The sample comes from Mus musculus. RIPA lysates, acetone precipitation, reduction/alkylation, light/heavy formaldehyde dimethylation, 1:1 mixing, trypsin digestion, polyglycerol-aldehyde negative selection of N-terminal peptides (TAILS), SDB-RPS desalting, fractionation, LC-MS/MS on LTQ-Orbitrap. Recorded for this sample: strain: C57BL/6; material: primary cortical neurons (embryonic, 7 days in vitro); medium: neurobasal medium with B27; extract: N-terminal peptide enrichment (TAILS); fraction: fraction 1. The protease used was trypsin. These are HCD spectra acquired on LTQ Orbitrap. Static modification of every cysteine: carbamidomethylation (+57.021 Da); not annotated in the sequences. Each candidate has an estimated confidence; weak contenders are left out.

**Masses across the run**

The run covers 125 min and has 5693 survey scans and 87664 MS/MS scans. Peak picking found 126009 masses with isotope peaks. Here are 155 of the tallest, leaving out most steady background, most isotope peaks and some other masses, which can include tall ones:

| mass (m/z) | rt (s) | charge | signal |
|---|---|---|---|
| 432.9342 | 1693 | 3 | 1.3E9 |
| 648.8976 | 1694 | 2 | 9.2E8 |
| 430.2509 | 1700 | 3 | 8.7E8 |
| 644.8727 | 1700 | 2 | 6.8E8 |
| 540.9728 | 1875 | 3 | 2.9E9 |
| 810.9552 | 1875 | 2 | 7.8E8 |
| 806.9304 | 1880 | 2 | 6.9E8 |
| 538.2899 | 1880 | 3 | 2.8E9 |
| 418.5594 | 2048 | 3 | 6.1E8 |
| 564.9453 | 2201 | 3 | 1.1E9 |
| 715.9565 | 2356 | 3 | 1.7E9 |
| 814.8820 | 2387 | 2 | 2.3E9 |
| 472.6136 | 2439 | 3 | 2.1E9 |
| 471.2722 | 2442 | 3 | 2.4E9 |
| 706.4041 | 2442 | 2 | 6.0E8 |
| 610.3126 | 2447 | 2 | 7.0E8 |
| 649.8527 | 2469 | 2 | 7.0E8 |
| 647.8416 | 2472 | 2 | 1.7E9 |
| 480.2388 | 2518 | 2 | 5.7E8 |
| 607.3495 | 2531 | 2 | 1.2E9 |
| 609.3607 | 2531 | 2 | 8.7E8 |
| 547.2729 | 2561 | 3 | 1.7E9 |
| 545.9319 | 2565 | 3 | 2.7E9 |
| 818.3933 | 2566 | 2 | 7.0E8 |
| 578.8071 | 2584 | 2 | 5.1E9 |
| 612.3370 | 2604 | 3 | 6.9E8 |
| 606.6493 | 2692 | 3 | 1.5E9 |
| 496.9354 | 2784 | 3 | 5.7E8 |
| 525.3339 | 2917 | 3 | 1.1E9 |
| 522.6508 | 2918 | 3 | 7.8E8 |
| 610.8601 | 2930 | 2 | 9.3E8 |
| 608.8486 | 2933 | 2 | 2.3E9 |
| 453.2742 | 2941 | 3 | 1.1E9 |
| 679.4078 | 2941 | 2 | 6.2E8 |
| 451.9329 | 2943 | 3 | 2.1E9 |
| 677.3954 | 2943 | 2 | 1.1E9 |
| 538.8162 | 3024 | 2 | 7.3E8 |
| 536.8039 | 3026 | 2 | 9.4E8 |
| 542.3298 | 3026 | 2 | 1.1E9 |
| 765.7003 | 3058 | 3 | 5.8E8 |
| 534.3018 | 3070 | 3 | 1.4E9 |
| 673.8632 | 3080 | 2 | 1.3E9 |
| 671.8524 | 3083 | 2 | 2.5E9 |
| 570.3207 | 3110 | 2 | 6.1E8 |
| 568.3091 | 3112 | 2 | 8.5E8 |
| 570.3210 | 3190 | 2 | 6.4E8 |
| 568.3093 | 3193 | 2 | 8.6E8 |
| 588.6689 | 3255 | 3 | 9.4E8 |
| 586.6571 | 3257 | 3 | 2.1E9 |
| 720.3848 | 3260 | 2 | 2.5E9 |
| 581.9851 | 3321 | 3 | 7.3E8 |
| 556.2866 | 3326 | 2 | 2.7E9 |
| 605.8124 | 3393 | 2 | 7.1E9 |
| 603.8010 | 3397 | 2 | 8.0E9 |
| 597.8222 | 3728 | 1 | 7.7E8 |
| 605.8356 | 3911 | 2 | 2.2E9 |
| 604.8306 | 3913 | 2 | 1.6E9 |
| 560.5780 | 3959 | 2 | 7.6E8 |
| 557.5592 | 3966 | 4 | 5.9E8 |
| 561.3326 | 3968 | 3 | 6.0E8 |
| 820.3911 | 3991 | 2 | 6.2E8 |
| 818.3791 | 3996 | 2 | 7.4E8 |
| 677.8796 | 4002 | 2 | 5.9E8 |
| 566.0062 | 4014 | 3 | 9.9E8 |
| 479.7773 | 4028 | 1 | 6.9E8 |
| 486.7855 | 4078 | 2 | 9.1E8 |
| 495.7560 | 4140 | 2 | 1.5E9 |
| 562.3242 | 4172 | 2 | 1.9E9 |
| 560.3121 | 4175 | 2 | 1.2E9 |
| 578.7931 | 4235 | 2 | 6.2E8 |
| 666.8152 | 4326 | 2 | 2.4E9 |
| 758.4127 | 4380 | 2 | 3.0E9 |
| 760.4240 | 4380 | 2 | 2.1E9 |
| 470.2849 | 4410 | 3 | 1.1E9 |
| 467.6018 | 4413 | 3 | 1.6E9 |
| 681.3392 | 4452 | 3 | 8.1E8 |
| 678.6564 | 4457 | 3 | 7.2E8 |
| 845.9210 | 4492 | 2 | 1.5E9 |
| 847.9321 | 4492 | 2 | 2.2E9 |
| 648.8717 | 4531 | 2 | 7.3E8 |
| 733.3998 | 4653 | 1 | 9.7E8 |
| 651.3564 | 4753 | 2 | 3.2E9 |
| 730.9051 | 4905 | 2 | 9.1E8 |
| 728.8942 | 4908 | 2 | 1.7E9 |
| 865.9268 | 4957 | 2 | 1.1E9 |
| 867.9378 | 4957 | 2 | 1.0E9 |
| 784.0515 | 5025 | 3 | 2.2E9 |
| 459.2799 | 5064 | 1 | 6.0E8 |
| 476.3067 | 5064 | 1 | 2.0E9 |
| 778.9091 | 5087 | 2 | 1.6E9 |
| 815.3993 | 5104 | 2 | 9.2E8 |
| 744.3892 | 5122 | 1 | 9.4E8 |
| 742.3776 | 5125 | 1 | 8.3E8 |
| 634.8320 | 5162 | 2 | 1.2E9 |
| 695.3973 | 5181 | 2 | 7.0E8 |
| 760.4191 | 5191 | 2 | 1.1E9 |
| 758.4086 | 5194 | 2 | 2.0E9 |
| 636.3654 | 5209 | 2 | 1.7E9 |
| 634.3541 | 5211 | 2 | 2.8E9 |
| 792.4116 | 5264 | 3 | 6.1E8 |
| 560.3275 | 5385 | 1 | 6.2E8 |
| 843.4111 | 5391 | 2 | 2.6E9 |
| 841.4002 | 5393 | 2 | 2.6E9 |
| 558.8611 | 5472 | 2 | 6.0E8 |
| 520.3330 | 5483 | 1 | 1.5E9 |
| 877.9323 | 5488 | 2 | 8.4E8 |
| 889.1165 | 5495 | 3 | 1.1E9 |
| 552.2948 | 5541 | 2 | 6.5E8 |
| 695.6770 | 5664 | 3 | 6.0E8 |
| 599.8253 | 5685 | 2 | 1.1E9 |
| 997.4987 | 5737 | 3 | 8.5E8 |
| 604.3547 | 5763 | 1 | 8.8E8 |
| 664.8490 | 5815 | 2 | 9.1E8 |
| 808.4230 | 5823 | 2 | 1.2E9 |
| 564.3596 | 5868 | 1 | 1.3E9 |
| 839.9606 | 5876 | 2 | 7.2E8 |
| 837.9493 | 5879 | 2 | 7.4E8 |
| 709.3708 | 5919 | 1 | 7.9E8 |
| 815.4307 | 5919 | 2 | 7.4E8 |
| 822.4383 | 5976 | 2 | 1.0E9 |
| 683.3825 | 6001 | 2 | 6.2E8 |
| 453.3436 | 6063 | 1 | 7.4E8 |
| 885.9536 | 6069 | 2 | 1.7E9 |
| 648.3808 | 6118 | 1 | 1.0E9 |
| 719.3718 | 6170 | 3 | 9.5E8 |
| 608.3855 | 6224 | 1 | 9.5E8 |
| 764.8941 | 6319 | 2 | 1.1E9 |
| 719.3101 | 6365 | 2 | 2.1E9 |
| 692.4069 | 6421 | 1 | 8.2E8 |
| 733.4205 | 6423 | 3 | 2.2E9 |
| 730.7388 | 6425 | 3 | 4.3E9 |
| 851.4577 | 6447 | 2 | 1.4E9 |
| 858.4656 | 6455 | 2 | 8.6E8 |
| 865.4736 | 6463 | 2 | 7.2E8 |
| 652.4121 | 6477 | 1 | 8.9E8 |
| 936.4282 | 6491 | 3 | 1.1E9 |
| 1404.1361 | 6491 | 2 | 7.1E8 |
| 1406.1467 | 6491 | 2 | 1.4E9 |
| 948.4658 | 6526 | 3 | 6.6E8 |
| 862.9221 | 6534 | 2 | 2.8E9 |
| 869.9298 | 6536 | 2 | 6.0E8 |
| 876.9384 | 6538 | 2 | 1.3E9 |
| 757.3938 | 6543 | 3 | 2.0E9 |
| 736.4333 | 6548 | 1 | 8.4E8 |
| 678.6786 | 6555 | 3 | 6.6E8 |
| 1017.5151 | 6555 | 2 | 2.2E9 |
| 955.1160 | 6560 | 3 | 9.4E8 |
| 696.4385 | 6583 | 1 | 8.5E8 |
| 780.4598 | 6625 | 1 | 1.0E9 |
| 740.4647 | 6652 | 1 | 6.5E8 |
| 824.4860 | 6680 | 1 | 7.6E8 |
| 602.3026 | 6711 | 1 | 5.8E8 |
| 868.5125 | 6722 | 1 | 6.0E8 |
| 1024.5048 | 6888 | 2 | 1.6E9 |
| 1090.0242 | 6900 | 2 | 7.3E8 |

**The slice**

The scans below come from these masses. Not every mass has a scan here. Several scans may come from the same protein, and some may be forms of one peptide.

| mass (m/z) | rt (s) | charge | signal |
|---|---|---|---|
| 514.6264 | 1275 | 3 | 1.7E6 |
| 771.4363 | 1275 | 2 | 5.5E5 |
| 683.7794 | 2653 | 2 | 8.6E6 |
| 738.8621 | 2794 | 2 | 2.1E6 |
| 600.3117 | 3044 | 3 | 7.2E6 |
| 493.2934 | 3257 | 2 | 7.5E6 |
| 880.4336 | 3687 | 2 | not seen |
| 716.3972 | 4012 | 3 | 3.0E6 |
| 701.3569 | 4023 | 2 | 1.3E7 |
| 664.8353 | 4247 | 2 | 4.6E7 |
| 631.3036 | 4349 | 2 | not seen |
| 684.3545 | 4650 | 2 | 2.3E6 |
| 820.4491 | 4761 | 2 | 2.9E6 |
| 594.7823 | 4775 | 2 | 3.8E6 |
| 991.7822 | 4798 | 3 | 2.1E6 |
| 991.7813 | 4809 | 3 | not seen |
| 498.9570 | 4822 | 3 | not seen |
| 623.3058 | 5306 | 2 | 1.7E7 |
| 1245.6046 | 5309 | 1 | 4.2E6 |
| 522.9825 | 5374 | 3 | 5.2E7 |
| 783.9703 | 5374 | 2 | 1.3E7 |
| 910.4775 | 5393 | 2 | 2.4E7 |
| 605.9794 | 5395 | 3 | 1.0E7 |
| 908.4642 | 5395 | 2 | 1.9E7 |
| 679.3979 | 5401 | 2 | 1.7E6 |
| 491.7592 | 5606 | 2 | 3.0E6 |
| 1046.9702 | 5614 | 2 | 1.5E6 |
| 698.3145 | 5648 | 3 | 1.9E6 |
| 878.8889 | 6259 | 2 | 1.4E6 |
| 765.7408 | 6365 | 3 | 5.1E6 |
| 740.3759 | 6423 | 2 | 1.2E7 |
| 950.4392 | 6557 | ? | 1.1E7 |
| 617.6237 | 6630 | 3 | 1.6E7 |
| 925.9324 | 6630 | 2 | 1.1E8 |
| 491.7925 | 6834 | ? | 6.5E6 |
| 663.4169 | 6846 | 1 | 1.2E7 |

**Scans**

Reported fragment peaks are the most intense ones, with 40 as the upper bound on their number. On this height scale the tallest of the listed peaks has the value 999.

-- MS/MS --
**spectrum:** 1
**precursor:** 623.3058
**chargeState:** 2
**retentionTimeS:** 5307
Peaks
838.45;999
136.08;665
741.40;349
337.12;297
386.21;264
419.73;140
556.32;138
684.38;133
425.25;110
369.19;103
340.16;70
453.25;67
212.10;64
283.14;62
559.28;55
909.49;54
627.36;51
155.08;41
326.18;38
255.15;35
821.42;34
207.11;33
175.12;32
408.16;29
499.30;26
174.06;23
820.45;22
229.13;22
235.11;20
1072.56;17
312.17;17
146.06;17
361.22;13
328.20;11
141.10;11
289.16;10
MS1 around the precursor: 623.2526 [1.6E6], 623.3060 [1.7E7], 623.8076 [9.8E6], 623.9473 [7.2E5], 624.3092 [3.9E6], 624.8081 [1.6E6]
Peptide candidates:
1. [+42.0106]-MYAPGGAGLPGGR [99%]
Identified fragments: {"136.08": "Imm-Y", "146.06": "a1", "155.08": "int. PG", "174.06": "b1", "175.12": "y1", "207.11": "int. YA-CO", "212.10": "int. PGG", "235.11": "int. YA", "283.14": "int. APGG", "289.16": "y3", "337.12": "b2", "340.16": "int. PGGAG", "369.19": "y4-NH3", "386.21": "y4", "408.16": "b3", "419.73": "y10^2", "453.25": "int. PGGAGL", "499.30": "y5", "556.32": "y6", "627.36": "y7", "684.38": "y8", "741.40": "y9", "821.42": "y10-NH3", "838.45": "y10", "909.49": "y11", "1072.56": "y12"}

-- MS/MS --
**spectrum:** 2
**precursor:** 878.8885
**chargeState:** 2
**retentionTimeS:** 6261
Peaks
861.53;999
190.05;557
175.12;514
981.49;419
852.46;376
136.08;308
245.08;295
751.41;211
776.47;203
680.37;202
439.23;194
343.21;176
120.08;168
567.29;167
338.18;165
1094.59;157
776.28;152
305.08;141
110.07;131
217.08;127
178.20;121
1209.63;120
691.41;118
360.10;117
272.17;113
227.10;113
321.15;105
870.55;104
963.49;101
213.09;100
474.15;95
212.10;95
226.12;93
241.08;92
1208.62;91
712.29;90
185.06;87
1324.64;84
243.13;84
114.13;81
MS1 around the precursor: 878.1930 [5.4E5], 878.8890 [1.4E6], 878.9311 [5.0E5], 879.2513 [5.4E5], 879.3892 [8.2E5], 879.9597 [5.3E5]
Peptide candidates:
1. [+42.0106]-M[+15.9949]DEDNLETALQTYR [99%]
Identified fragments: {"136.08": "Imm-Y", "175.12": "y1", "190.05": "b1", "217.08": "int. DE-CO", "241.08": "b2-CH4SO", "243.13": "int. LE", "245.08": "int. DE", "305.08": "b2", "321.15": "y2-NH3", "338.18": "y2", "360.10": "int. DED", "439.23": "y3", "474.15": "int. DEDN", "567.29": "y4", "680.37": "y5", "751.41": "y6", "776.28": "b6", "852.46": "y7", "963.49": "y8-H2O", "981.49": "y8", "1094.59": "y9", "1208.62": "y10", "1209.63": "y10 isotope"}

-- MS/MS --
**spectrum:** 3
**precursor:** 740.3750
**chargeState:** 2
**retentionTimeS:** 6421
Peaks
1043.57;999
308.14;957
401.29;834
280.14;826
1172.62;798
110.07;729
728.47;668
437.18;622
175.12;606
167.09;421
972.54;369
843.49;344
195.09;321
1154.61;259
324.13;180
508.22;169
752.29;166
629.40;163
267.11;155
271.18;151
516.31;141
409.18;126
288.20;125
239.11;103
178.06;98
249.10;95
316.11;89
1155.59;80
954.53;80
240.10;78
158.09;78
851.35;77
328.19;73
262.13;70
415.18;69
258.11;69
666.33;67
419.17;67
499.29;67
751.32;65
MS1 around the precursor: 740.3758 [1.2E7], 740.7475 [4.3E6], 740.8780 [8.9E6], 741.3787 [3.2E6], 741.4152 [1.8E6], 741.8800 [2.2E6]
Peptide candidates:
1. [+42.0106]-AGHEAEDVLDILR [99%]
Identified fragments: {"110.07": "Imm-H", "158.09": "y1-NH3", "167.09": "int. GH-CO", "175.12": "y1", "195.09": "int. GH", "239.11": "int. HE-CO", "249.10": "int. HE-H2O", "267.11": "int. HE", "271.18": "y2-NH3", "280.14": "a3", "288.20": "y2", "308.14": "b3", "316.11": "int. AED", "324.13": "int. GHE", "328.19": "int. DVL", "401.29": "y3", "409.18": "a4", "415.18": "int. AEDV", "419.17": "b4-H2O", "437.18": "b4", "499.29": "y4-NH3", "508.22": "b5", "516.31": "y4", "629.40": "y5", "728.47": "y6", "752.29": "b7", "843.49": "y7", "851.35": "b8", "954.53": "y8-H2O", "972.54": "y8", "1043.57": "y9", "1154.61": "y10-H2O", "1155.59": "y10-NH3", "1172.62": "y10"}

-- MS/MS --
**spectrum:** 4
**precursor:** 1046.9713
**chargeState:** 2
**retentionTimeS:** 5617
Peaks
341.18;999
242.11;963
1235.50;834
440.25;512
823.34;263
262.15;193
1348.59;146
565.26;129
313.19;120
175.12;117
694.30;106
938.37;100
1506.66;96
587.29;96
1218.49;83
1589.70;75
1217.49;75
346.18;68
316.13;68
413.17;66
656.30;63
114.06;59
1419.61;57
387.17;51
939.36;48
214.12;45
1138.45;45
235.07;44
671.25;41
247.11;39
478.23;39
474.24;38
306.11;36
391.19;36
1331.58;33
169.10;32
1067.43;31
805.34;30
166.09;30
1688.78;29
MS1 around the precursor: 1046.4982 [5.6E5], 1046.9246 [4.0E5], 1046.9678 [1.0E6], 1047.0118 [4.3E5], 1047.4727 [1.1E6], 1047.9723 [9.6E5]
Peptide candidates:
1. [+42.0106]-AQVVM[+15.9949]SALPAEDEESSESR [99%]
Identified fragments: {"114.06": "b1", "169.10": "int. PA", "175.12": "y1", "214.12": "a2", "235.07": "int. M[+15.9949]S", "242.11": "b2", "247.11": "int. VM[+15.9949]", "262.15": "y2", "306.11": "int. M[+15.9949]SA", "313.19": "a3", "341.18": "b3", "346.18": "int. VVM[+15.9949]", "391.19": "y3", "413.17": "int. PAED", "440.25": "b4", "474.24": "int. QVVM[+15.9949]", "478.23": "y4", "565.26": "y5", "587.29": "b5", "656.30": "b6-H2O", "671.25": "int. PAEDEE", "694.30": "y6", "805.34": "y7-H2O", "823.34": "y7", "938.37": "y8", "1138.45": "y10", "1217.49": "y11-H2O", "1218.49": "y11-H2O isotope", "1235.50": "y11", "1348.59": "y12", "1419.61": "y13", "1506.66": "y14", "1589.70": "y15-CH4SO"}

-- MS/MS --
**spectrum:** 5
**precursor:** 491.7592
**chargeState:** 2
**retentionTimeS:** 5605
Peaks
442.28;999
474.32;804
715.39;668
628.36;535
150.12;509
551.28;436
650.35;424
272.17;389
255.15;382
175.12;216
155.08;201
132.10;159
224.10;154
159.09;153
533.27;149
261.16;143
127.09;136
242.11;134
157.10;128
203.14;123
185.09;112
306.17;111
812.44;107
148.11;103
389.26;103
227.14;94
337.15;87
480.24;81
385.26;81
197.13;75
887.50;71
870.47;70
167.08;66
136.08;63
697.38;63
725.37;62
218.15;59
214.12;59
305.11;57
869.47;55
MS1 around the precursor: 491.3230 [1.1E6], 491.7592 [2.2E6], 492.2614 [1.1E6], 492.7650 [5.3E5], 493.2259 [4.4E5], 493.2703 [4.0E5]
Peptide candidates:
1. [+42.0106]-AGPSWGLPR [99%]
Identified fragments: {"127.09": "int. GP-CO", "155.08": "int. GP", "157.10": "int. PS-CO", "159.09": "Imm-W", "167.08": "int. PS-H2O", "175.12": "y1", "185.09": "int. PS", "224.10": "int. GPS-H2O", "242.11": "int. GPS", "255.15": "y2-NH3", "272.17": "y2", "337.15": "b4-H2O", "385.26": "y3", "442.28": "y4", "628.36": "y5", "697.38": "y6-H2O", "715.39": "y6", "812.44": "y7", "869.47": "y8"}

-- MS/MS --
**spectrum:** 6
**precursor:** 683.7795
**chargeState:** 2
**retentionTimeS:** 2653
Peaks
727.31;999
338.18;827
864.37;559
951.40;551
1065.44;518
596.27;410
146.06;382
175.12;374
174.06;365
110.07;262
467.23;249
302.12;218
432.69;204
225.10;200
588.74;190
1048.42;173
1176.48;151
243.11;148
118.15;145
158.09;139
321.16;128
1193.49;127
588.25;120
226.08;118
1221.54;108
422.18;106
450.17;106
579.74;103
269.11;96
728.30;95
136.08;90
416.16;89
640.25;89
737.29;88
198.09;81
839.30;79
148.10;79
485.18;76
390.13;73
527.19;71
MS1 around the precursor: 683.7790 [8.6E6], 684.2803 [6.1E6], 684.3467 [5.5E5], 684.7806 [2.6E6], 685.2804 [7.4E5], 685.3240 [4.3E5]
Peptide candidates:
1. [+42.0106]-MQNSHMEEYR [99%]
Identified fragments: {"110.07": "Imm-H", "136.08": "Imm-Y", "146.06": "a1", "158.09": "y1-NH3", "174.06": "b1", "175.12": "y1", "225.10": "int. SH", "243.11": "int. QN", "269.11": "int. HM", "302.12": "b2", "321.16": "y2-NH3", "338.18": "y2", "390.13": "int. MEE", "416.16": "b3", "432.69": "y6^2", "467.23": "y3", "485.18": "b4-H2O", "527.19": "int. HMEE", "588.25": "y9-H2O^2", "588.74": "y9-NH3^2", "596.27": "y4", "640.25": "b5", "727.31": "y5", "864.37": "y6", "951.40": "y7", "1048.42": "y8-NH3", "1065.44": "y8", "1176.48": "y9-NH3", "1193.49": "y9"}

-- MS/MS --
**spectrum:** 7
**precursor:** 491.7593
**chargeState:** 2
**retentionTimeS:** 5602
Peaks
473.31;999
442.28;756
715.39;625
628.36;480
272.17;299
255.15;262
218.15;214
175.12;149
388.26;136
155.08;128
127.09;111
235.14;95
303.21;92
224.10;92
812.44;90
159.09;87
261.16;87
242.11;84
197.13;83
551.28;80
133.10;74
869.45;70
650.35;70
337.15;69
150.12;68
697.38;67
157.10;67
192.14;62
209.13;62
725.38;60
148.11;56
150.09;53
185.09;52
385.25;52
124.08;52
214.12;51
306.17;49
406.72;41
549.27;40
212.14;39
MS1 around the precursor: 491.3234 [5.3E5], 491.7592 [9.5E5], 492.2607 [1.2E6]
Same precursor as scan 5 and at about the same time. The peaks in common include that scan's y1, y2, y3, y4, y5, y6, y7 and y8.
Peptide candidates:
1. [+42.0106]-AGPSWGLPR [99%]
Identified fragments: {"127.09": "int. GP-CO", "155.08": "int. GP", "157.10": "int. PS-CO", "159.09": "Imm-W", "175.12": "y1", "185.09": "int. PS", "224.10": "int. GPS-H2O", "242.11": "int. GPS", "255.15": "y2-NH3", "272.17": "y2", "306.17": "y5-NH3^2", "337.15": "b4-H2O", "385.25": "y3", "406.72": "y7^2", "442.28": "y4", "628.36": "y5", "697.38": "y6-H2O", "715.39": "y6", "812.44": "y7", "869.45": "y8"}

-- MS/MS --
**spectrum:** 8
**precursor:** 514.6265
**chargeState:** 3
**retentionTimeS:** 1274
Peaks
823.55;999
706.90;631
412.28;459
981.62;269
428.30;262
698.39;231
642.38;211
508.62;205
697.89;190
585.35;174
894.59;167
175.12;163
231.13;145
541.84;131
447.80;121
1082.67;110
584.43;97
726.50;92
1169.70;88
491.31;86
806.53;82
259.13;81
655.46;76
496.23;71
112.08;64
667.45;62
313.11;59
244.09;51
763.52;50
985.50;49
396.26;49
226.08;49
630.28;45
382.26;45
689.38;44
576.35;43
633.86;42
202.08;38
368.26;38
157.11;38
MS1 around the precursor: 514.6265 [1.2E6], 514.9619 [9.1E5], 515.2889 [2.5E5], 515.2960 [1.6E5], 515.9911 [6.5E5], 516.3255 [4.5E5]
Peptide candidates:
1. [+28.0313]-TENSTSAPAAK[+28.0313]PK[+28.0313]R [90%]
Identified fragments: {"157.11": "y1-H2O", "175.12": "y1", "202.08": "int. NS", "226.08": "int. EN-H2O", "231.13": "a2", "244.09": "int. EN", "259.13": "b2", "396.26": "int. PAAK[+28.0313]", "412.28": "y7^2", "428.30": "y3", "447.80": "y8^2", "491.31": "y9^2", "508.62": "precursor-H2O^3", "541.84": "y10^2", "576.35": "y11-H2O^2", "584.43": "y4", "585.35": "y11^2", "630.28": "b6-H2O", "633.86": "y12-NH3^2", "642.38": "y12^2", "655.46": "y5", "697.89": "y13-H2O^2", "698.39": "y13-NH3^2", "706.90": "y13^2", "726.50": "y6", "806.53": "y7-NH3", "823.55": "y7", "894.59": "y8", "981.62": "y9", "1082.67": "y10", "1169.70": "y11"}

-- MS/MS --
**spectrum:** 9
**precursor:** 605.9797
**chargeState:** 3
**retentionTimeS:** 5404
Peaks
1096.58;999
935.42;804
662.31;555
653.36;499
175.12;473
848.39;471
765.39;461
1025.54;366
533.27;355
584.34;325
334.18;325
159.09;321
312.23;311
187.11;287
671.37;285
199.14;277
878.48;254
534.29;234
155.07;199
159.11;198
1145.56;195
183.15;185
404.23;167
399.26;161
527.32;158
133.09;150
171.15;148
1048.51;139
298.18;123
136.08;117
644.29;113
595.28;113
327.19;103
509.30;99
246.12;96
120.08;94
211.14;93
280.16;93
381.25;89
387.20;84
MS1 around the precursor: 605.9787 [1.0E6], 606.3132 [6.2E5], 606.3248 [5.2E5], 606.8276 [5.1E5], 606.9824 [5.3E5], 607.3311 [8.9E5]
Peptide candidates:
1. [+28.0313]-GLLSQGSPLSWEETQR [90%]
Identified fragments: {"159.09": "Imm-W", "171.15": "a2", "175.12": "y1", "183.15": "int. PL-CO", "199.14": "b2", "211.14": "int. PL", "280.16": "int. SPL-H2O", "298.18": "int. SPL", "312.23": "b3", "381.25": "b4-H2O", "387.20": "y3-NH3", "399.26": "b4", "404.23": "y3", "509.30": "b5-H2O", "527.32": "b5", "533.27": "y4", "584.34": "b6", "644.29": "y5-H2O", "653.36": "b7-H2O", "662.31": "y5", "671.37": "b7", "848.39": "y6", "935.42": "y7", "1048.51": "y8", "1145.56": "y9"}

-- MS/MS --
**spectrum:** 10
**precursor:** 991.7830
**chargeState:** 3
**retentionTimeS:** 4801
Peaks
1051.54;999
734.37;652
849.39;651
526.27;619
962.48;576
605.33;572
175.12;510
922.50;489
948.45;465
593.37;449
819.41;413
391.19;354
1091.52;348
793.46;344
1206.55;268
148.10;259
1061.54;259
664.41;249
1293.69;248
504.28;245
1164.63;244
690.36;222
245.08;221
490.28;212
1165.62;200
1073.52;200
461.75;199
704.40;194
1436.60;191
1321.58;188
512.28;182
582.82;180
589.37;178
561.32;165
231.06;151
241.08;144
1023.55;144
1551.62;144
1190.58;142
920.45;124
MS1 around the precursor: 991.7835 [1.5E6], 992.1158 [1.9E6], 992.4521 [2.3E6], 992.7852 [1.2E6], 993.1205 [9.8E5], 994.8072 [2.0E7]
Peptide candidates:
1. [+32.0564]-AEAEK[+32.0564]AEEELEEDDDDELDETLSER [90%]
Identified fragments: {"175.12": "y1", "231.06": "int. DD", "245.08": "int. ED", "391.19": "y3", "461.75": "b8^2", "490.28": "int. EAEK[+32.0564]", "504.28": "y4", "526.27": "b9^2", "582.82": "b10^2", "593.37": "b5", "605.33": "y5", "664.41": "b6", "734.37": "y6", "793.46": "b7", "849.39": "y7", "922.50": "b8", "962.48": "y8", "1023.55": "a9", "1051.54": "b9", "1073.52": "y9-H2O", "1091.52": "y9", "1164.63": "b10", "1206.55": "y10", "1321.58": "y11", "1436.60": "y12", "1551.62": "y13"}

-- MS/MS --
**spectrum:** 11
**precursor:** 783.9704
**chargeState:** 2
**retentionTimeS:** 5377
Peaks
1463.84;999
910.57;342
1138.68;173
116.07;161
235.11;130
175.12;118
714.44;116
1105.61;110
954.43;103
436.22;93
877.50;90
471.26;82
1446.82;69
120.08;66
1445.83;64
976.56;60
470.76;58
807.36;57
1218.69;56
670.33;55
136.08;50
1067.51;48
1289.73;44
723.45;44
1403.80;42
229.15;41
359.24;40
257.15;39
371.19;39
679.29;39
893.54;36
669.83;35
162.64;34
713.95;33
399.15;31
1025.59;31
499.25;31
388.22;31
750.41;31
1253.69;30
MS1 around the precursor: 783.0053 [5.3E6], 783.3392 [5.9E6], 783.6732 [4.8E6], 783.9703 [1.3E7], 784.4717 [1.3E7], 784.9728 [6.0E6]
Peptide candidates:
1. [+32.0564]-APLDLDK[+32.0564]YVEIAR [90%]
Identified fragments: {"136.08": "Imm-Y", "175.12": "y1", "359.24": "y3", "471.26": "y4-NH3", "750.41": "y6", "893.54": "y7-NH3", "910.57": "y7", "1025.59": "y8", "1138.68": "y9", "1445.83": "y12-H2O", "1446.82": "y12-NH3", "1463.84": "y12"}

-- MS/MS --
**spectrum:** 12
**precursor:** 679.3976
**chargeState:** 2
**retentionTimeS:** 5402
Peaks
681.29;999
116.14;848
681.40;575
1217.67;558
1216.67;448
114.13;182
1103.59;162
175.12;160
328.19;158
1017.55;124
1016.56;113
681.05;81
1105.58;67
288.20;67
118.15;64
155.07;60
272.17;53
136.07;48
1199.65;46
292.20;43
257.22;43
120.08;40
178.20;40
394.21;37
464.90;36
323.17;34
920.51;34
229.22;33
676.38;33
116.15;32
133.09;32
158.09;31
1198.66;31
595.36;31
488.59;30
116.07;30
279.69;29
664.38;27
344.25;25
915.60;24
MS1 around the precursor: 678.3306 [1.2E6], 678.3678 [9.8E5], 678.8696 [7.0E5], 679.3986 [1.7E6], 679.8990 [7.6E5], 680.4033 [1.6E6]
Peptide candidates:
1. [+28.0313]-LLSPGSVMLVSAR [40%]
2. something unlisted [60%]
Identified fragments: {"114.13": "a1", "158.09": "y1-NH3", "175.12": "y1", "676.38": "y6", "1016.56": "y10", "1017.55": "y10 isotope", "1103.59": "y11", "1198.66": "y12-H2O", "1199.65": "y12-NH3", "1216.67": "y12", "1217.67": "y12 isotope"}

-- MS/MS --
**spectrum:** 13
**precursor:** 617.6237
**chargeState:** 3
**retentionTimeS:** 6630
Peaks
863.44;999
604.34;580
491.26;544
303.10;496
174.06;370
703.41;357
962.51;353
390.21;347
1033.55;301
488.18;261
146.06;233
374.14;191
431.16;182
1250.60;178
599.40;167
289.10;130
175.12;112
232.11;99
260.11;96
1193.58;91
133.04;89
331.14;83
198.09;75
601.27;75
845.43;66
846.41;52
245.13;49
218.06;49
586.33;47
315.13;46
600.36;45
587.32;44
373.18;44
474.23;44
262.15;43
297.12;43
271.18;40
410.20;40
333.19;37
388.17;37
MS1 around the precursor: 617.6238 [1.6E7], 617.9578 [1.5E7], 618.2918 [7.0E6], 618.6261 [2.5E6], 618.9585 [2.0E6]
Peptide candidates:
1. [+42.0106]-MEAGGLGCAVCVLTGASR [99%]
Identified fragments: {"133.04": "Imm-C(cam)", "146.06": "a1", "174.06": "b1", "175.12": "y1", "218.06": "int. GC", "232.11": "int. VC-CO", "245.13": "y2-NH3", "260.11": "int. VC", "262.15": "y2", "289.10": "int. GCA", "303.10": "b2", "315.13": "int. EAGG", "331.14": "int. LGC", "333.19": "y3", "373.18": "y4-NH3", "374.14": "b3", "388.17": "int. GLGC", "390.21": "y4", "431.16": "b4", "474.23": "y5-NH3", "488.18": "b5", "491.26": "y5", "586.33": "y6-H2O", "587.32": "y6-NH3", "601.27": "b6", "604.34": "y6", "703.41": "y7", "845.43": "y8-H2O", "846.41": "y8-NH3", "863.44": "y8", "962.51": "y9", "1033.55": "y10", "1193.58": "y11", "1250.60": "y12"}

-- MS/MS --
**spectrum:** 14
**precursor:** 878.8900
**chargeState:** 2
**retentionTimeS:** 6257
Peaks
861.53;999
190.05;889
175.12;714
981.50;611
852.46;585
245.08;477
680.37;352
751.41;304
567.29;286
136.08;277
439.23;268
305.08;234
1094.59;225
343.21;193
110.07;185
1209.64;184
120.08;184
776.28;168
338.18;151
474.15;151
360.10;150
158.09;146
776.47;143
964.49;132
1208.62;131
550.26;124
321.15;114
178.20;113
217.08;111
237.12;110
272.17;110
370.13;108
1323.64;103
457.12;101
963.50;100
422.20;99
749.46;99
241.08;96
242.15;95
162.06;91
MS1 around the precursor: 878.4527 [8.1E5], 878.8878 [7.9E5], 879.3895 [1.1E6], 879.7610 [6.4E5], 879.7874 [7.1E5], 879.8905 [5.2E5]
Same precursor as scan 2 and at about the same time. Recurring here: that scan's y3, y4, y5, y6, y7, y8, y9 and y10.
Peptide candidates:
1. [+42.0106]-M[+15.9949]DEDNLETALQTYR [99%]
Identified fragments: {"136.08": "Imm-Y", "158.09": "y1-NH3", "162.06": "a1", "175.12": "y1", "190.05": "b1", "217.08": "int. DE-CO", "241.08": "b2-CH4SO", "242.15": "int. LQ", "245.08": "int. DE", "305.08": "b2", "321.15": "y2-NH3", "338.18": "y2", "360.10": "int. DED", "370.13": "b3-CH4SO", "422.20": "y3-NH3", "439.23": "y3", "474.15": "int. DEDN", "550.26": "y4-NH3", "567.29": "y4", "680.37": "y5", "751.41": "y6", "776.28": "b6", "852.46": "y7", "963.50": "y8-H2O", "981.50": "y8", "1094.59": "y9", "1208.62": "y10", "1209.64": "y10 isotope", "1323.64": "y11"}

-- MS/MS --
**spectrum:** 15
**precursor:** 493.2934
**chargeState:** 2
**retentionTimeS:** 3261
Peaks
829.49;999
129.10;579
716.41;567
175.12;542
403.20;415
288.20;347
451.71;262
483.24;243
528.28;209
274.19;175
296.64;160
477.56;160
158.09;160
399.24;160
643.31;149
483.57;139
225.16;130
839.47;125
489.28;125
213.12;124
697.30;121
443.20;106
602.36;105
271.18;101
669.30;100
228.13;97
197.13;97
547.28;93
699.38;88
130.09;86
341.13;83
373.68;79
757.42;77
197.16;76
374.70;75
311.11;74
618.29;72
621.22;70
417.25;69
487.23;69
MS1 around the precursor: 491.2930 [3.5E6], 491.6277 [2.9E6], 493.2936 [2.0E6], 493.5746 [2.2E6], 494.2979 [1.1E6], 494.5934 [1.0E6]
Peptide candidates:
1. [+28.0313]-QINLSNIR [90%]
Identified fragments: {"129.10": "a1", "158.09": "y1-NH3", "175.12": "y1", "228.13": "int. IN", "271.18": "y2-NH3", "288.20": "y2", "489.28": "y4", "602.36": "y5", "699.38": "y6-NH3", "716.41": "y6", "829.49": "y7"}

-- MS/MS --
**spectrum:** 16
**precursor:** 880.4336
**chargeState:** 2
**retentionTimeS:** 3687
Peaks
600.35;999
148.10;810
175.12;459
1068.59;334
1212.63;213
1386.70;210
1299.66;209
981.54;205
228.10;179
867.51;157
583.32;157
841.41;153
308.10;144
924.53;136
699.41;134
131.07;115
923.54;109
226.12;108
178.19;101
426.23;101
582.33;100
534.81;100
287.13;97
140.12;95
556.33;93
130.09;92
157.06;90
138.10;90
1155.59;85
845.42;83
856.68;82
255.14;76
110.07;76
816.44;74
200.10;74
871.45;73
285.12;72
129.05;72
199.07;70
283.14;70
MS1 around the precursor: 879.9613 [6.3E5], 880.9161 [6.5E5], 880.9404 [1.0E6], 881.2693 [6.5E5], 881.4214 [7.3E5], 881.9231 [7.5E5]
Peptide candidates:
1. SSAQSSGSSGGPAVPTVQR [99%]
Identified fragments: {"157.06": "b2-H2O", "175.12": "y1", "200.10": "int. AQ", "226.12": "int. GPA", "228.10": "b3-H2O", "287.13": "int. SAQ", "426.23": "int. PTVQ", "582.33": "y5-H2O", "583.32": "y5-NH3", "600.35": "y5", "699.41": "y6", "867.51": "y8", "924.53": "y9", "981.54": "y10", "1068.59": "y11", "1155.59": "y12", "1212.63": "y13", "1299.66": "y14", "1386.70": "y15"}

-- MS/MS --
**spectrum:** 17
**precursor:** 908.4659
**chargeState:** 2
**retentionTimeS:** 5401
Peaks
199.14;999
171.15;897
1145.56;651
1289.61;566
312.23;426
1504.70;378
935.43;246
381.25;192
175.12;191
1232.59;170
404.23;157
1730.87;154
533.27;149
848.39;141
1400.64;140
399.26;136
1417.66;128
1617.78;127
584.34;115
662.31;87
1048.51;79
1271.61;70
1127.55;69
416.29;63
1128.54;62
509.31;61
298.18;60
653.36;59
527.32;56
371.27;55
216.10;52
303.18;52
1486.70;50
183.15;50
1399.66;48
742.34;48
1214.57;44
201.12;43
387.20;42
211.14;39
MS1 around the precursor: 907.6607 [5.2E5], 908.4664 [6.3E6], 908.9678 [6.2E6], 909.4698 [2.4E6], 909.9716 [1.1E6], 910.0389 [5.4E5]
Same neutral mass as scan 9, at another charge and at about the same time. Recurring here: scan 9's y1, y3, y4, y5, y6, y7, y8 and y9.
Peptide candidates:
1. [+28.0313]-GLLSQGSPLSWEETQR [90%]
Identified fragments: {"171.15": "a2", "175.12": "y1", "183.15": "int. PL-CO", "199.14": "b2", "201.12": "int. LS", "211.14": "int. PL", "216.10": "int. SQ", "298.18": "int. SPL", "303.18": "y2", "312.23": "b3", "371.27": "a4", "381.25": "b4-H2O", "387.20": "y3-NH3", "399.26": "b4", "404.23": "y3", "509.31": "b5-H2O", "527.32": "b5", "533.27": "y4", "584.34": "b6", "653.36": "b7-H2O", "662.31": "y5", "742.34": "int. PLSWEE", "848.39": "y6", "935.43": "y7", "1048.51": "y8", "1127.55": "y9-H2O", "1128.54": "y9-NH3", "1145.56": "y9", "1214.57": "y10-H2O", "1232.59": "y10", "1271.61": "y11-H2O", "1289.61": "y11", "1399.66": "y12-H2O", "1400.64": "y12-NH3", "1417.66": "y12", "1486.70": "y13-H2O", "1504.70": "y13", "1617.78": "y14", "1730.87": "y15"}

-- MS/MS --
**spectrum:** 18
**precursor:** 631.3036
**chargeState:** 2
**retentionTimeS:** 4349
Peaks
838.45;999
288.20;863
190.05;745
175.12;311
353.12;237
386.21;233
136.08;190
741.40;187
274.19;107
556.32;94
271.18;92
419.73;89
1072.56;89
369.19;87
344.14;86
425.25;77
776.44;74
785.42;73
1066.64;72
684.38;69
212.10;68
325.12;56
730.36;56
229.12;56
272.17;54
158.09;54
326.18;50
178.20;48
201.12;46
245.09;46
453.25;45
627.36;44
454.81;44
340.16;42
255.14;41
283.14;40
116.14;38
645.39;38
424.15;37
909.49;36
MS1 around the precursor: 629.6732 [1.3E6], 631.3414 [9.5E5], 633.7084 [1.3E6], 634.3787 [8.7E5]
Against scan 1, this peptide measures about 16.00 Da heavier. Shared peaks include scan 1's y6, y7, y8, y9, y10, y10^2, y11 and y12. Shifted by that mass: scan 1's b1 to 190.05, b2 to 353.12, b3 to 424.15.
Peptide candidates:
1. [+42.0106]-M[+15.9949]YAPGGAGLPGGR [99%]
Identified fragments: {"136.08": "Imm-Y", "158.09": "y1-NH3", "175.12": "y1", "190.05": "b1", "212.10": "int. PGG", "283.14": "int. APGG", "325.12": "a2", "340.16": "int. PGGAG", "353.12": "b2", "369.19": "y4-NH3", "386.21": "y4", "419.73": "y10^2", "424.15": "b3", "453.25": "int. PGGAGL", "556.32": "y6", "627.36": "y7", "684.38": "y8", "741.40": "y9", "838.45": "y10", "909.49": "y11", "1072.56": "y12"}

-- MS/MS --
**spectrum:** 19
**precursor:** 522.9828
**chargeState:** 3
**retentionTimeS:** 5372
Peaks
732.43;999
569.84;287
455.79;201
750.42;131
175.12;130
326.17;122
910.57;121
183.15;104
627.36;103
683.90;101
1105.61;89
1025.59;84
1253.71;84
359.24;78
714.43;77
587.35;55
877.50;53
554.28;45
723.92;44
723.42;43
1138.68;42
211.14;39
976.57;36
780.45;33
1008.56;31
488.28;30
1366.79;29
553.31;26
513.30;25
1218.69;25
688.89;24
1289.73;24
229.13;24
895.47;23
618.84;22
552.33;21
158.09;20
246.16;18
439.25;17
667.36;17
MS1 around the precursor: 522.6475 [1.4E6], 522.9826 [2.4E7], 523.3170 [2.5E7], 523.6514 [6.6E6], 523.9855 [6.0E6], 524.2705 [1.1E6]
The same neutral mass as scan 11, in a different charge state and at about the same time. Recurring here: that scan's y1, y3, y6, y7, y8 and y9.
Peptide candidates:
1. [+32.0564]-APLDLDK[+32.0564]YVEIAR [90%]
Identified fragments: {"158.09": "y1-NH3", "175.12": "y1", "183.15": "int. PL-CO", "211.14": "int. PL", "229.13": "y2-NH3", "246.16": "y2", "326.17": "int. PLD", "359.24": "y3", "439.25": "int. DK[+32.0564]Y", "455.79": "y7^2", "488.28": "y4", "513.30": "y8^2", "552.33": "int. LDK[+32.0564]Y", "554.28": "int. PLDLD", "569.84": "y9^2", "587.35": "y5", "618.84": "y10-NH3^2", "627.36": "y10^2", "683.90": "y11^2", "714.43": "int. PLDLDK[+32.0564]", "723.42": "y12-H2O^2", "723.92": "y12-NH3^2", "732.43": "y12^2", "750.42": "y6", "910.57": "y7", "1008.56": "y8-NH3", "1025.59": "y8", "1138.68": "y9", "1253.71": "y10", "1366.79": "y11"}

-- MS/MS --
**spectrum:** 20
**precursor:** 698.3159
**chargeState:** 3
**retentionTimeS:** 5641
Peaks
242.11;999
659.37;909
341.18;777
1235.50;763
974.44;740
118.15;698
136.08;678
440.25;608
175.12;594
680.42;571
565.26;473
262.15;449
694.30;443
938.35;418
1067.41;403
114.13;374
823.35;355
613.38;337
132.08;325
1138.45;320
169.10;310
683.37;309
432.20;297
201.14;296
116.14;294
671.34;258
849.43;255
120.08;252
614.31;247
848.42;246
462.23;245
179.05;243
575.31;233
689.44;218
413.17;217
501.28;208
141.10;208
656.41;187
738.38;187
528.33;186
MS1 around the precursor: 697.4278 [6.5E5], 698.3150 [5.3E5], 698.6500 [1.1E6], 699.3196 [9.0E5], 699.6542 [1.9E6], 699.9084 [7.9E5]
Same neutral mass as scan 4, at another charge and at about the same time. Shared peaks include that scan's b4, y1, y2, y5, y6, y7, y10 and y11.
Peptide candidates:
1. [+42.0106]-AQVVM[+15.9949]SALPAEDEESSESR [99%]
Identified fragments: {"141.10": "int. PA-CO", "169.10": "int. PA", "175.12": "y1", "242.11": "b2", "262.15": "y2", "341.18": "b3", "413.17": "int. PAED", "440.25": "b4", "565.26": "y5", "694.30": "y6", "823.35": "y7", "1067.41": "y9", "1138.45": "y10", "1235.50": "y11"}

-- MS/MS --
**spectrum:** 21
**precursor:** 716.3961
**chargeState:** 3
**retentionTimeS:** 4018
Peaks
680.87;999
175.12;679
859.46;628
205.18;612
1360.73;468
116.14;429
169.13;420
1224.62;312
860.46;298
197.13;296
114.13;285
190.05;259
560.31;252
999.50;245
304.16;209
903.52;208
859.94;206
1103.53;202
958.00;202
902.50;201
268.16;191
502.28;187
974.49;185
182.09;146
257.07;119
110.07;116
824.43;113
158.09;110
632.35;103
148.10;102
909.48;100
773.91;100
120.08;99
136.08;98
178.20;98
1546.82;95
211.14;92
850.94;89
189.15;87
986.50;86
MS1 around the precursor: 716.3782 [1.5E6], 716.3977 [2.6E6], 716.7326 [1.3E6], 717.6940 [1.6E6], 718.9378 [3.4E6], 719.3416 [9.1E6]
Peptide candidates:
1. [+32.0564]-SLPVATGEPK[+32.0564]EDGLEGQISR [90%]
Identified fragments: {"158.09": "y1-NH3", "169.13": "int. PV-CO", "175.12": "y1", "197.13": "int. PV", "205.18": "a2", "211.14": "int. LP", "268.16": "int. PVA", "502.28": "int. PK[+32.0564]ED", "560.31": "y5", "632.35": "y11^2", "680.87": "y12^2", "773.91": "y14^2", "824.43": "y15^2", "850.94": "y16-H2O^2", "859.46": "y8", "859.94": "y16^2", "909.48": "y17^2", "958.00": "y18^2", "974.49": "y9", "1103.53": "y10", "1360.73": "y12", "1546.82": "y14"}

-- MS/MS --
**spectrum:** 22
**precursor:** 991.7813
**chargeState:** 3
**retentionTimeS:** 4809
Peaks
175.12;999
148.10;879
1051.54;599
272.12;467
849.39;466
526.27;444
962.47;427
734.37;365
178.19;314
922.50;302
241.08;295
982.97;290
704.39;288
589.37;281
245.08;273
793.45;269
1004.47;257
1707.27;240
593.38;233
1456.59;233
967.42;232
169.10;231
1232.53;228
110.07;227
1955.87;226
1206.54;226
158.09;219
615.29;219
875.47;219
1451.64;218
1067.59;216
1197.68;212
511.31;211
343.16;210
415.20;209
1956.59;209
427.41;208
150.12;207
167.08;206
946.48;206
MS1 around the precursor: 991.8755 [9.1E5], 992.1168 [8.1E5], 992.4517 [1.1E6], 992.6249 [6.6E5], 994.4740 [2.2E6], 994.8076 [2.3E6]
Peptide candidates:
1. [+32.0564]-AEAEK[+32.0564]AEEELEEDDDDELDETLSER [40%]
2. something unlisted [60%]
Identified fragments: {"158.09": "y1-NH3", "175.12": "y1", "526.27": "b9^2", "593.38": "b5", "734.37": "y6", "793.45": "b7", "849.39": "y7", "922.50": "b8", "962.47": "y8", "1051.54": "b9", "1206.54": "y10"}

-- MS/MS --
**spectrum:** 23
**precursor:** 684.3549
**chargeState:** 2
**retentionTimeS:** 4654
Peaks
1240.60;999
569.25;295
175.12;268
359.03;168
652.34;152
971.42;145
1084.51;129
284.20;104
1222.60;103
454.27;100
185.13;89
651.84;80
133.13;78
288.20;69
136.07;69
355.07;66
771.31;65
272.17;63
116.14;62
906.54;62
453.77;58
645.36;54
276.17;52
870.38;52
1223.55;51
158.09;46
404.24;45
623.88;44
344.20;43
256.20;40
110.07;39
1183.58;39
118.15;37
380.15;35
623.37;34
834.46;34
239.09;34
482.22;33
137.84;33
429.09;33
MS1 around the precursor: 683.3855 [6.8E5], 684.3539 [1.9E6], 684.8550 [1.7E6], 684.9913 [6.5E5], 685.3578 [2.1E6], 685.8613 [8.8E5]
Peptide candidates:
1. [+28.0313]-VGVLTVSDSCFR [90%]
Identified fragments: {"158.09": "y1-NH3", "175.12": "y1", "185.13": "b2", "256.20": "a3", "284.20": "b3", "482.22": "y3", "569.25": "y4", "771.31": "y6", "870.38": "y7", "971.42": "y8", "1084.51": "y9", "1183.58": "y10", "1222.60": "y11-H2O", "1240.60": "y11"}

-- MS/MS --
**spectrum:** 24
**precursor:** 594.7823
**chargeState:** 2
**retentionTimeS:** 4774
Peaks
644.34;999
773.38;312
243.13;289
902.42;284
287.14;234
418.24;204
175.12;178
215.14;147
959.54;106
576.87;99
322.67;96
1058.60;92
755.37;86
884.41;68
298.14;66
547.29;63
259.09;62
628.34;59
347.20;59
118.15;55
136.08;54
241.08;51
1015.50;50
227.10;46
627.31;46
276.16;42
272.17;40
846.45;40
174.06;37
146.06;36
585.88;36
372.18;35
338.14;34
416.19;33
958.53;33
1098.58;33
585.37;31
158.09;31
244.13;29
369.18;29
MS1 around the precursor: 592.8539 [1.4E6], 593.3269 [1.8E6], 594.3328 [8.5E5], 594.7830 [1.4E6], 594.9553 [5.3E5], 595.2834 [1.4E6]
Peptide candidates:
1. [+42.0106]-MLEEPEAATR [99%]
Identified fragments: {"146.06": "a1", "158.09": "y1-NH3", "174.06": "b1", "175.12": "y1", "215.14": "int. LE-CO", "227.10": "int. EP", "241.08": "int. EE-H2O", "243.13": "int. LE", "259.09": "int. EE", "276.16": "y2", "287.14": "b2", "298.14": "int. PEA", "322.67": "y6^2", "347.20": "y3", "369.18": "int. PEAA", "372.18": "int. LEE", "416.19": "b3", "418.24": "y4", "547.29": "y5", "627.31": "y6-NH3", "644.34": "y6", "755.37": "y7-H2O", "773.38": "y7", "884.41": "y8-H2O", "902.42": "y8", "1015.50": "y9"}

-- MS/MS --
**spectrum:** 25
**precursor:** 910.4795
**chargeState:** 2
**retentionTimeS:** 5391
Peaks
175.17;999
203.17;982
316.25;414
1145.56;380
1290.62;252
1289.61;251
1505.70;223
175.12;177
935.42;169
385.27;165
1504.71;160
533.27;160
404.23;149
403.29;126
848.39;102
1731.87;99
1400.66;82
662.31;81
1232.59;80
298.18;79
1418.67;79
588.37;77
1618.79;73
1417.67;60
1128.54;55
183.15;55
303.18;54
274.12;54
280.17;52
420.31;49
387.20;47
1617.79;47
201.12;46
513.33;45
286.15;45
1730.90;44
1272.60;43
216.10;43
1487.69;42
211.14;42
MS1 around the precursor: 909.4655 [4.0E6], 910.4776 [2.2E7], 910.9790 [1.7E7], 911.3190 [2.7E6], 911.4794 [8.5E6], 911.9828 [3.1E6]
Against scan 9, the neutral mass is about 4.03 Da heavier. The peaks in common include that scan's y1, y3, y4, y5, y6, y7 and y9. Shifted by that mass: that scan's b2 to 203.17, b3 to 316.25, b4 to 403.29, b6 to 588.37.
Peptide candidates:
1. [+32.0564]-GLLSQGSPLSWEETQR [90%]
Identified fragments: {"175.12": "y1", "175.17": "a2", "183.15": "int. PL-CO", "201.12": "int. LS", "203.17": "b2", "211.14": "int. PL", "216.10": "int. SQ", "274.12": "int. SW", "280.17": "int. SPL-H2O", "286.15": "y2-NH3", "298.18": "int. SPL", "303.18": "y2", "316.25": "b3", "385.27": "b4-H2O", "387.20": "y3-NH3", "403.29": "b4", "404.23": "y3", "513.33": "b5-H2O", "533.27": "y4", "588.37": "b6", "662.31": "y5", "848.39": "y6", "935.42": "y7", "1128.54": "y9-NH3", "1145.56": "y9", "1232.59": "y10", "1289.61": "y11", "1290.62": "y11 isotope", "1400.66": "y12-NH3", "1417.67": "y12", "1418.67": "y12 isotope", "1504.71": "y13", "1505.70": "y13 isotope", "1617.79": "y14", "1618.79": "y14 isotope"}

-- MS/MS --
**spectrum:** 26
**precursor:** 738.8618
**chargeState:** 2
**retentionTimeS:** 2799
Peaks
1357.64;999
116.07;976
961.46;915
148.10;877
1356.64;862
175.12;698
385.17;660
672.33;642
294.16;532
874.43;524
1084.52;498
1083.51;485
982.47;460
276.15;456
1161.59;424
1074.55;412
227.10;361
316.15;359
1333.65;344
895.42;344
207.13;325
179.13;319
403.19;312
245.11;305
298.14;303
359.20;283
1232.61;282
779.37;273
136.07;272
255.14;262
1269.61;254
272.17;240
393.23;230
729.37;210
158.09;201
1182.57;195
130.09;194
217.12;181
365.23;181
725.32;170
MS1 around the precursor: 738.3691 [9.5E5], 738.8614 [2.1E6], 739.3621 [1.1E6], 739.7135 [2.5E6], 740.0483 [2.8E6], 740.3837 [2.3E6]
Peptide candidates:
1. [+28.0313]-DTASLSTTPSESPR [90%]
Identified fragments: {"116.07": "a1", "158.09": "y1-NH3", "175.12": "y1", "217.12": "a2", "227.10": "b2-H2O", "245.11": "b2", "255.14": "y2-NH3", "272.17": "y2", "298.14": "b3-H2O", "316.15": "b3", "359.20": "y3", "385.17": "b4-H2O", "403.19": "b4", "672.33": "y6", "874.43": "y8", "961.46": "y9", "1074.55": "y10", "1161.59": "y11", "1232.61": "y12", "1333.65": "y13"}

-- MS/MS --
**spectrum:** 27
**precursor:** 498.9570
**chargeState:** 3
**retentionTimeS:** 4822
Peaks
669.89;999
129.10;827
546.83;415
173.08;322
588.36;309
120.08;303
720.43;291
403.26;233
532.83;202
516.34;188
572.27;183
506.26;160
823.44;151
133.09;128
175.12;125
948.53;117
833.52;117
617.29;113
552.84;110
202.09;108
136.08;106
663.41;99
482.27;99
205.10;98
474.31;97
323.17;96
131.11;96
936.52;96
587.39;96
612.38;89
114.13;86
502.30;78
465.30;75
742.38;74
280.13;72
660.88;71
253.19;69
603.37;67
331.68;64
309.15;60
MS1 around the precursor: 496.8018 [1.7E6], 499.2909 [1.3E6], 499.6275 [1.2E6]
Peptide candidates:
1. [+28.0313]-QYAK[+28.0313]DIGFIK[+28.0313]LD [90%]
Identified fragments: {"120.08": "Imm-F", "129.10": "a1", "136.08": "Imm-Y", "205.10": "int. GF", "323.17": "b5-NH3^2", "331.68": "b5^2", "403.26": "y3", "474.31": "int. GFIK[+28.0313]", "506.26": "int. YAK[+28.0313]D", "516.34": "y4", "552.84": "y9^2", "588.36": "y10^2", "660.88": "y11-H2O^2", "663.41": "y5", "669.89": "y11^2", "720.43": "y6", "833.52": "y7", "948.53": "y8"}

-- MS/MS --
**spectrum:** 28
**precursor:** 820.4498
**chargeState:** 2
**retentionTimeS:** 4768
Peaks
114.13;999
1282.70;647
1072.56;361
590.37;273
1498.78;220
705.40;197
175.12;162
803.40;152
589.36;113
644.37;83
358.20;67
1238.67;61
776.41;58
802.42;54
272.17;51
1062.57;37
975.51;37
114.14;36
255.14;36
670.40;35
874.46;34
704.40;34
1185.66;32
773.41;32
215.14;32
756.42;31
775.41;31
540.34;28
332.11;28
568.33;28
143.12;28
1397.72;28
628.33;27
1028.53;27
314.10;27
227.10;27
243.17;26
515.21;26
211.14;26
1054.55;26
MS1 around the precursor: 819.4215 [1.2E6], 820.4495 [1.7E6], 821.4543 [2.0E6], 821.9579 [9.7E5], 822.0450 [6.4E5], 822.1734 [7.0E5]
Peptide candidates:
1. [+28.0313]-LTDPIPTTETSIAPR [90%]
Identified fragments: {"114.13": "a1", "175.12": "y1", "211.14": "int. PI", "243.17": "b2", "255.14": "y2-NH3", "272.17": "y2", "358.20": "b3", "568.33": "b5", "644.37": "y6", "773.41": "y7", "874.46": "y8", "975.51": "y9", "1054.55": "y10-H2O", "1072.56": "y10", "1185.66": "y11", "1282.70": "y12", "1397.72": "y13", "1498.78": "y14"}

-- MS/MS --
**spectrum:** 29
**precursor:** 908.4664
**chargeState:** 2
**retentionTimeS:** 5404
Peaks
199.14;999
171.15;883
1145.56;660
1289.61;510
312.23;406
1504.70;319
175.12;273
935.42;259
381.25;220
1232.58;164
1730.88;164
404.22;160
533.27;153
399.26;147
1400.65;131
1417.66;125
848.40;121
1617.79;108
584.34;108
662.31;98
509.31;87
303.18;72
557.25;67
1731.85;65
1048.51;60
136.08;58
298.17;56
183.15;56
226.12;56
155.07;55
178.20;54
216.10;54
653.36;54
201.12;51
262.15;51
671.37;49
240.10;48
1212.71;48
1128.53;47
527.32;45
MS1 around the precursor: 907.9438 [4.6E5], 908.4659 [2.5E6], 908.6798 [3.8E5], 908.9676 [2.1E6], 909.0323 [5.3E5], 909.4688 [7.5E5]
Same neutral mass as scan 9, at another charge and at about the same time. Recurring here: that scan's y1, y3, y4, y5, y6, y7, y8 and y9.
Peptide candidates:
1. [+28.0313]-GLLSQGSPLSWEETQR [90%]
Identified fragments: {"171.15": "a2", "175.12": "y1", "199.14": "b2", "201.12": "int. LS", "216.10": "int. SQ", "298.17": "int. SPL", "303.18": "y2", "312.23": "b3", "381.25": "b4-H2O", "399.26": "b4", "404.22": "y3", "509.31": "b5-H2O", "527.32": "b5", "533.27": "y4", "584.34": "b6", "653.36": "b7-H2O", "662.31": "y5", "671.37": "b7", "848.40": "y6", "935.42": "y7", "1048.51": "y8", "1128.53": "y9-NH3", "1145.56": "y9", "1232.58": "y10", "1289.61": "y11", "1400.65": "y12-NH3", "1417.66": "y12", "1504.70": "y13", "1617.79": "y14", "1730.88": "y15"}

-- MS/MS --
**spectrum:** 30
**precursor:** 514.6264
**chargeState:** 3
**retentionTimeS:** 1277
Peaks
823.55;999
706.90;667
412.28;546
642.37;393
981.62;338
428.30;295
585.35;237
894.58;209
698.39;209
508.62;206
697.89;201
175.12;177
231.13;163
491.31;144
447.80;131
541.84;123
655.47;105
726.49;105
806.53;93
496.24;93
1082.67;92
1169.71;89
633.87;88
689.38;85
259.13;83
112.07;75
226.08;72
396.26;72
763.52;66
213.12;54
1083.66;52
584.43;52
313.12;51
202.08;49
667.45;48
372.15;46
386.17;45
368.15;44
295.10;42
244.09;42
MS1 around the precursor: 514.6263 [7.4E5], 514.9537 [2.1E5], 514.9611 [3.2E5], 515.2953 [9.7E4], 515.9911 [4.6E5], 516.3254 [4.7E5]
Same precursor as scan 8 and at about the same time. The peaks in common include that scan's y9, y9^2, y10, y10^2, y11, y11^2, y12^2 and y13^2.
Peptide candidates:
1. [+28.0313]-TENSTSAPAAK[+28.0313]PK[+28.0313]R [90%]
Identified fragments: {"175.12": "y1", "202.08": "int. NS", "226.08": "int. EN-H2O", "231.13": "a2", "244.09": "int. EN", "259.13": "b2", "396.26": "int. PAAK[+28.0313]", "412.28": "y7^2", "428.30": "y3", "447.80": "y8^2", "491.31": "y9^2", "508.62": "precursor-H2O^3", "541.84": "y10^2", "584.43": "y4", "585.35": "y11^2", "633.87": "y12-NH3^2", "642.37": "y12^2", "655.47": "y5", "697.89": "y13-H2O^2", "698.39": "y13-NH3^2", "706.90": "y13^2", "726.49": "y6", "806.53": "y7-NH3", "823.55": "y7", "894.58": "y8", "981.62": "y9", "1082.67": "y10", "1169.71": "y11"}

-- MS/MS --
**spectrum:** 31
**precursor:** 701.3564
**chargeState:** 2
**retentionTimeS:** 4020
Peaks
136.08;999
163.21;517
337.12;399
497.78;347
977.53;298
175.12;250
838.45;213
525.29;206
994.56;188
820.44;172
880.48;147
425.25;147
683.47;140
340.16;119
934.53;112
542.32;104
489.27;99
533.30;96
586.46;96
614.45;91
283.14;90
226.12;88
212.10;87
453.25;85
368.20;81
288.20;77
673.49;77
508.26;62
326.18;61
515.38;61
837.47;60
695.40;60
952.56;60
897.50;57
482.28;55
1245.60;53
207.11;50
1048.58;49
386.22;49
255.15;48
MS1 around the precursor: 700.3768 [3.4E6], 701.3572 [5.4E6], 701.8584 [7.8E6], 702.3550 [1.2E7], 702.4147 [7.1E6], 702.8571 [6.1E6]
Relative to scan 1, the neutral mass is about 156.10 Da heavier. The peaks in common include scan 1's b2 and y1. Shifted by that mass, divided by the ion's charge: scan 1's y4 to 542.32 (y5 here), y9 to 897.50 (y10 here), y10 to 994.56 (y11 here), y10^2 to 497.78 (y11^2 here).
Peptide candidates:
1. [+42.0106]-MYAPGGAGLPGGRR [90%]
Identified fragments: {"136.08": "Imm-Y", "175.12": "y1", "212.10": "int. PGG", "226.12": "int. APG", "283.14": "int. APGG", "337.12": "b2", "340.16": "int. PGGAG", "368.20": "int. PGGR", "453.25": "int. PGGAGL", "489.27": "y11-NH3^2", "497.78": "y11^2", "525.29": "y5-NH3", "533.30": "y12^2", "542.32": "y5", "695.40": "y7-NH3", "880.48": "y10-NH3", "897.50": "y10", "977.53": "y11-NH3", "994.56": "y11"}

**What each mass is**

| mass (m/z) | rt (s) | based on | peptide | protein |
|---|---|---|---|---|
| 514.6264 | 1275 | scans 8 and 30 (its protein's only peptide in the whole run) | [+28.0313]-TENSTSAPAAK[+28.0313]PK[+28.0313]R | H1-0 (rests on one peptide) |
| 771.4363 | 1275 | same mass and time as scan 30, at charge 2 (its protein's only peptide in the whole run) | [+28.0313]-TENSTSAPAAK[+28.0313]PK[+28.0313]R | H1-0 (rests on one peptide) |
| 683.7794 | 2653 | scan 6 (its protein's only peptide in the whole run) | [+42.0106]-MQNSHMEEYR | Prpf39 (rests on one peptide) |
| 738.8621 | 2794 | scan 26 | [+28.0313]-DTASLSTTPSESPR | Gphn |
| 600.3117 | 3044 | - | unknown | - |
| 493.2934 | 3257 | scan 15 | [+28.0313]-QINLSNIR | Snd1 |
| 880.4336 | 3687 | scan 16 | SSAQSSGSSGGPAVPTVQR | Snd1 |
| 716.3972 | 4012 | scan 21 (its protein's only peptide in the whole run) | [+32.0564]-SLPVATGEPK[+32.0564]EDGLEGQISR | Necab2 (rests on one peptide) |
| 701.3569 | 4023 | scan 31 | [+42.0106]-MYAPGGAGLPGGRR | Tmem127 |
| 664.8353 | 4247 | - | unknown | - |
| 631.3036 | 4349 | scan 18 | [+42.0106]-M[+15.9949]YAPGGAGLPGGR | Tmem127 |
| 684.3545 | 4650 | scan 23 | [+28.0313]-VGVLTVSDSCFR | Gphn |
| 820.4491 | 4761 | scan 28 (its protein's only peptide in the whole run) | [+28.0313]-LTDPIPTTETSIAPR | Aak1 (rests on one peptide) |
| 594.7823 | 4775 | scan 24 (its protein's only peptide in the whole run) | [+42.0106]-MLEEPEAATR | Chaf1a (rests on one peptide) |
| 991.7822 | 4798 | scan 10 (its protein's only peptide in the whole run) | [+32.0564]-AEAEK[+32.0564]AEEELEEDDDDELDETLSER | Tomm22 (rests on one peptide) |
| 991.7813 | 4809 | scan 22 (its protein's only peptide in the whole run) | [+32.0564]-AEAEK[+32.0564]AEEELEEDDDDELDETLSER (only a guess) | Tomm22, if the peptide is right (rests on one peptide) |
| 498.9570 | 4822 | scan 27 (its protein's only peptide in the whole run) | [+28.0313]-QYAK[+28.0313]DIGFIK[+28.0313]LD | Rps29 (rests on one peptide) |
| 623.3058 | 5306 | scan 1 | [+42.0106]-MYAPGGAGLPGGR | Tmem127 |
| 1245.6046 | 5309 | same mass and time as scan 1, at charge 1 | [+42.0106]-MYAPGGAGLPGGR | Tmem127 |
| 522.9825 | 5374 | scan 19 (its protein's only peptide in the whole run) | [+32.0564]-APLDLDK[+32.0564]YVEIAR | Ppp6c (rests on one peptide) |
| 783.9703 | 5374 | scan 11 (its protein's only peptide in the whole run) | [+32.0564]-APLDLDK[+32.0564]YVEIAR | Ppp6c (rests on one peptide) |
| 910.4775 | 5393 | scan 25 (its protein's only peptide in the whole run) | [+32.0564]-GLLSQGSPLSWEETQR | Gclc (rests on one peptide) |
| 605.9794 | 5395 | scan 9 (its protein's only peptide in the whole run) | [+28.0313]-GLLSQGSPLSWEETQR | Gclc (rests on one peptide) |
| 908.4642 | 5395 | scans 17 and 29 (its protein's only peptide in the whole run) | [+28.0313]-GLLSQGSPLSWEETQR | Gclc (rests on one peptide) |
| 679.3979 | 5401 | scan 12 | [+28.0313]-LLSPGSVMLVSAR (only a guess) | Spr, if the peptide is right |
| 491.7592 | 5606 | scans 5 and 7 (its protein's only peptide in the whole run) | [+42.0106]-AGPSWGLPR | Ulk3 (rests on one peptide) |
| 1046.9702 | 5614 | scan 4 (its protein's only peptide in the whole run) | [+42.0106]-AQVVM[+15.9949]SALPAEDEESSESR | Gtf2i (rests on one peptide) |
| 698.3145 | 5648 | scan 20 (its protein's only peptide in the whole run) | [+42.0106]-AQVVM[+15.9949]SALPAEDEESSESR | Gtf2i (rests on one peptide) |
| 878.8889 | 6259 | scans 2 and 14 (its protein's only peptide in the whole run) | [+42.0106]-M[+15.9949]DEDNLETALQTYR | Zgpat (rests on one peptide) |
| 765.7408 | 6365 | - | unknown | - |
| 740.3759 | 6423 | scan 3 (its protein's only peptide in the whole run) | [+42.0106]-AGHEAEDVLDILR | Kctd18 (rests on one peptide) |
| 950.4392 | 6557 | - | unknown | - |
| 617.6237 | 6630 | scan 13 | [+42.0106]-MEAGGLGCAVCVLTGASR | Spr |
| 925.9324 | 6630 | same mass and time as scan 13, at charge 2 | [+42.0106]-MEAGGLGCAVCVLTGASR | Spr |
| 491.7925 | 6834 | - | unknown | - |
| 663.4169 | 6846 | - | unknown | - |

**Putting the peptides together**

- Scans 1, 18 and 31: 2 peptides of Transmembrane protein 127 (Tmem127, Q8BGP5). These scans cover residues 1-14 of its 238 residues.
- Scans 15 and 16: 2 peptides of Staphylococcal nuclease domain-containing protein 1 (Snd1, Q78PY7). These scans cover residues 3-21 and 48-55 of its 910 residues.
- Scans 23 and 26: 2 peptides of Gephyrin (Gphn, Q8BUV3). These scans cover residues 17-28 and 259-272 of its 769 residues.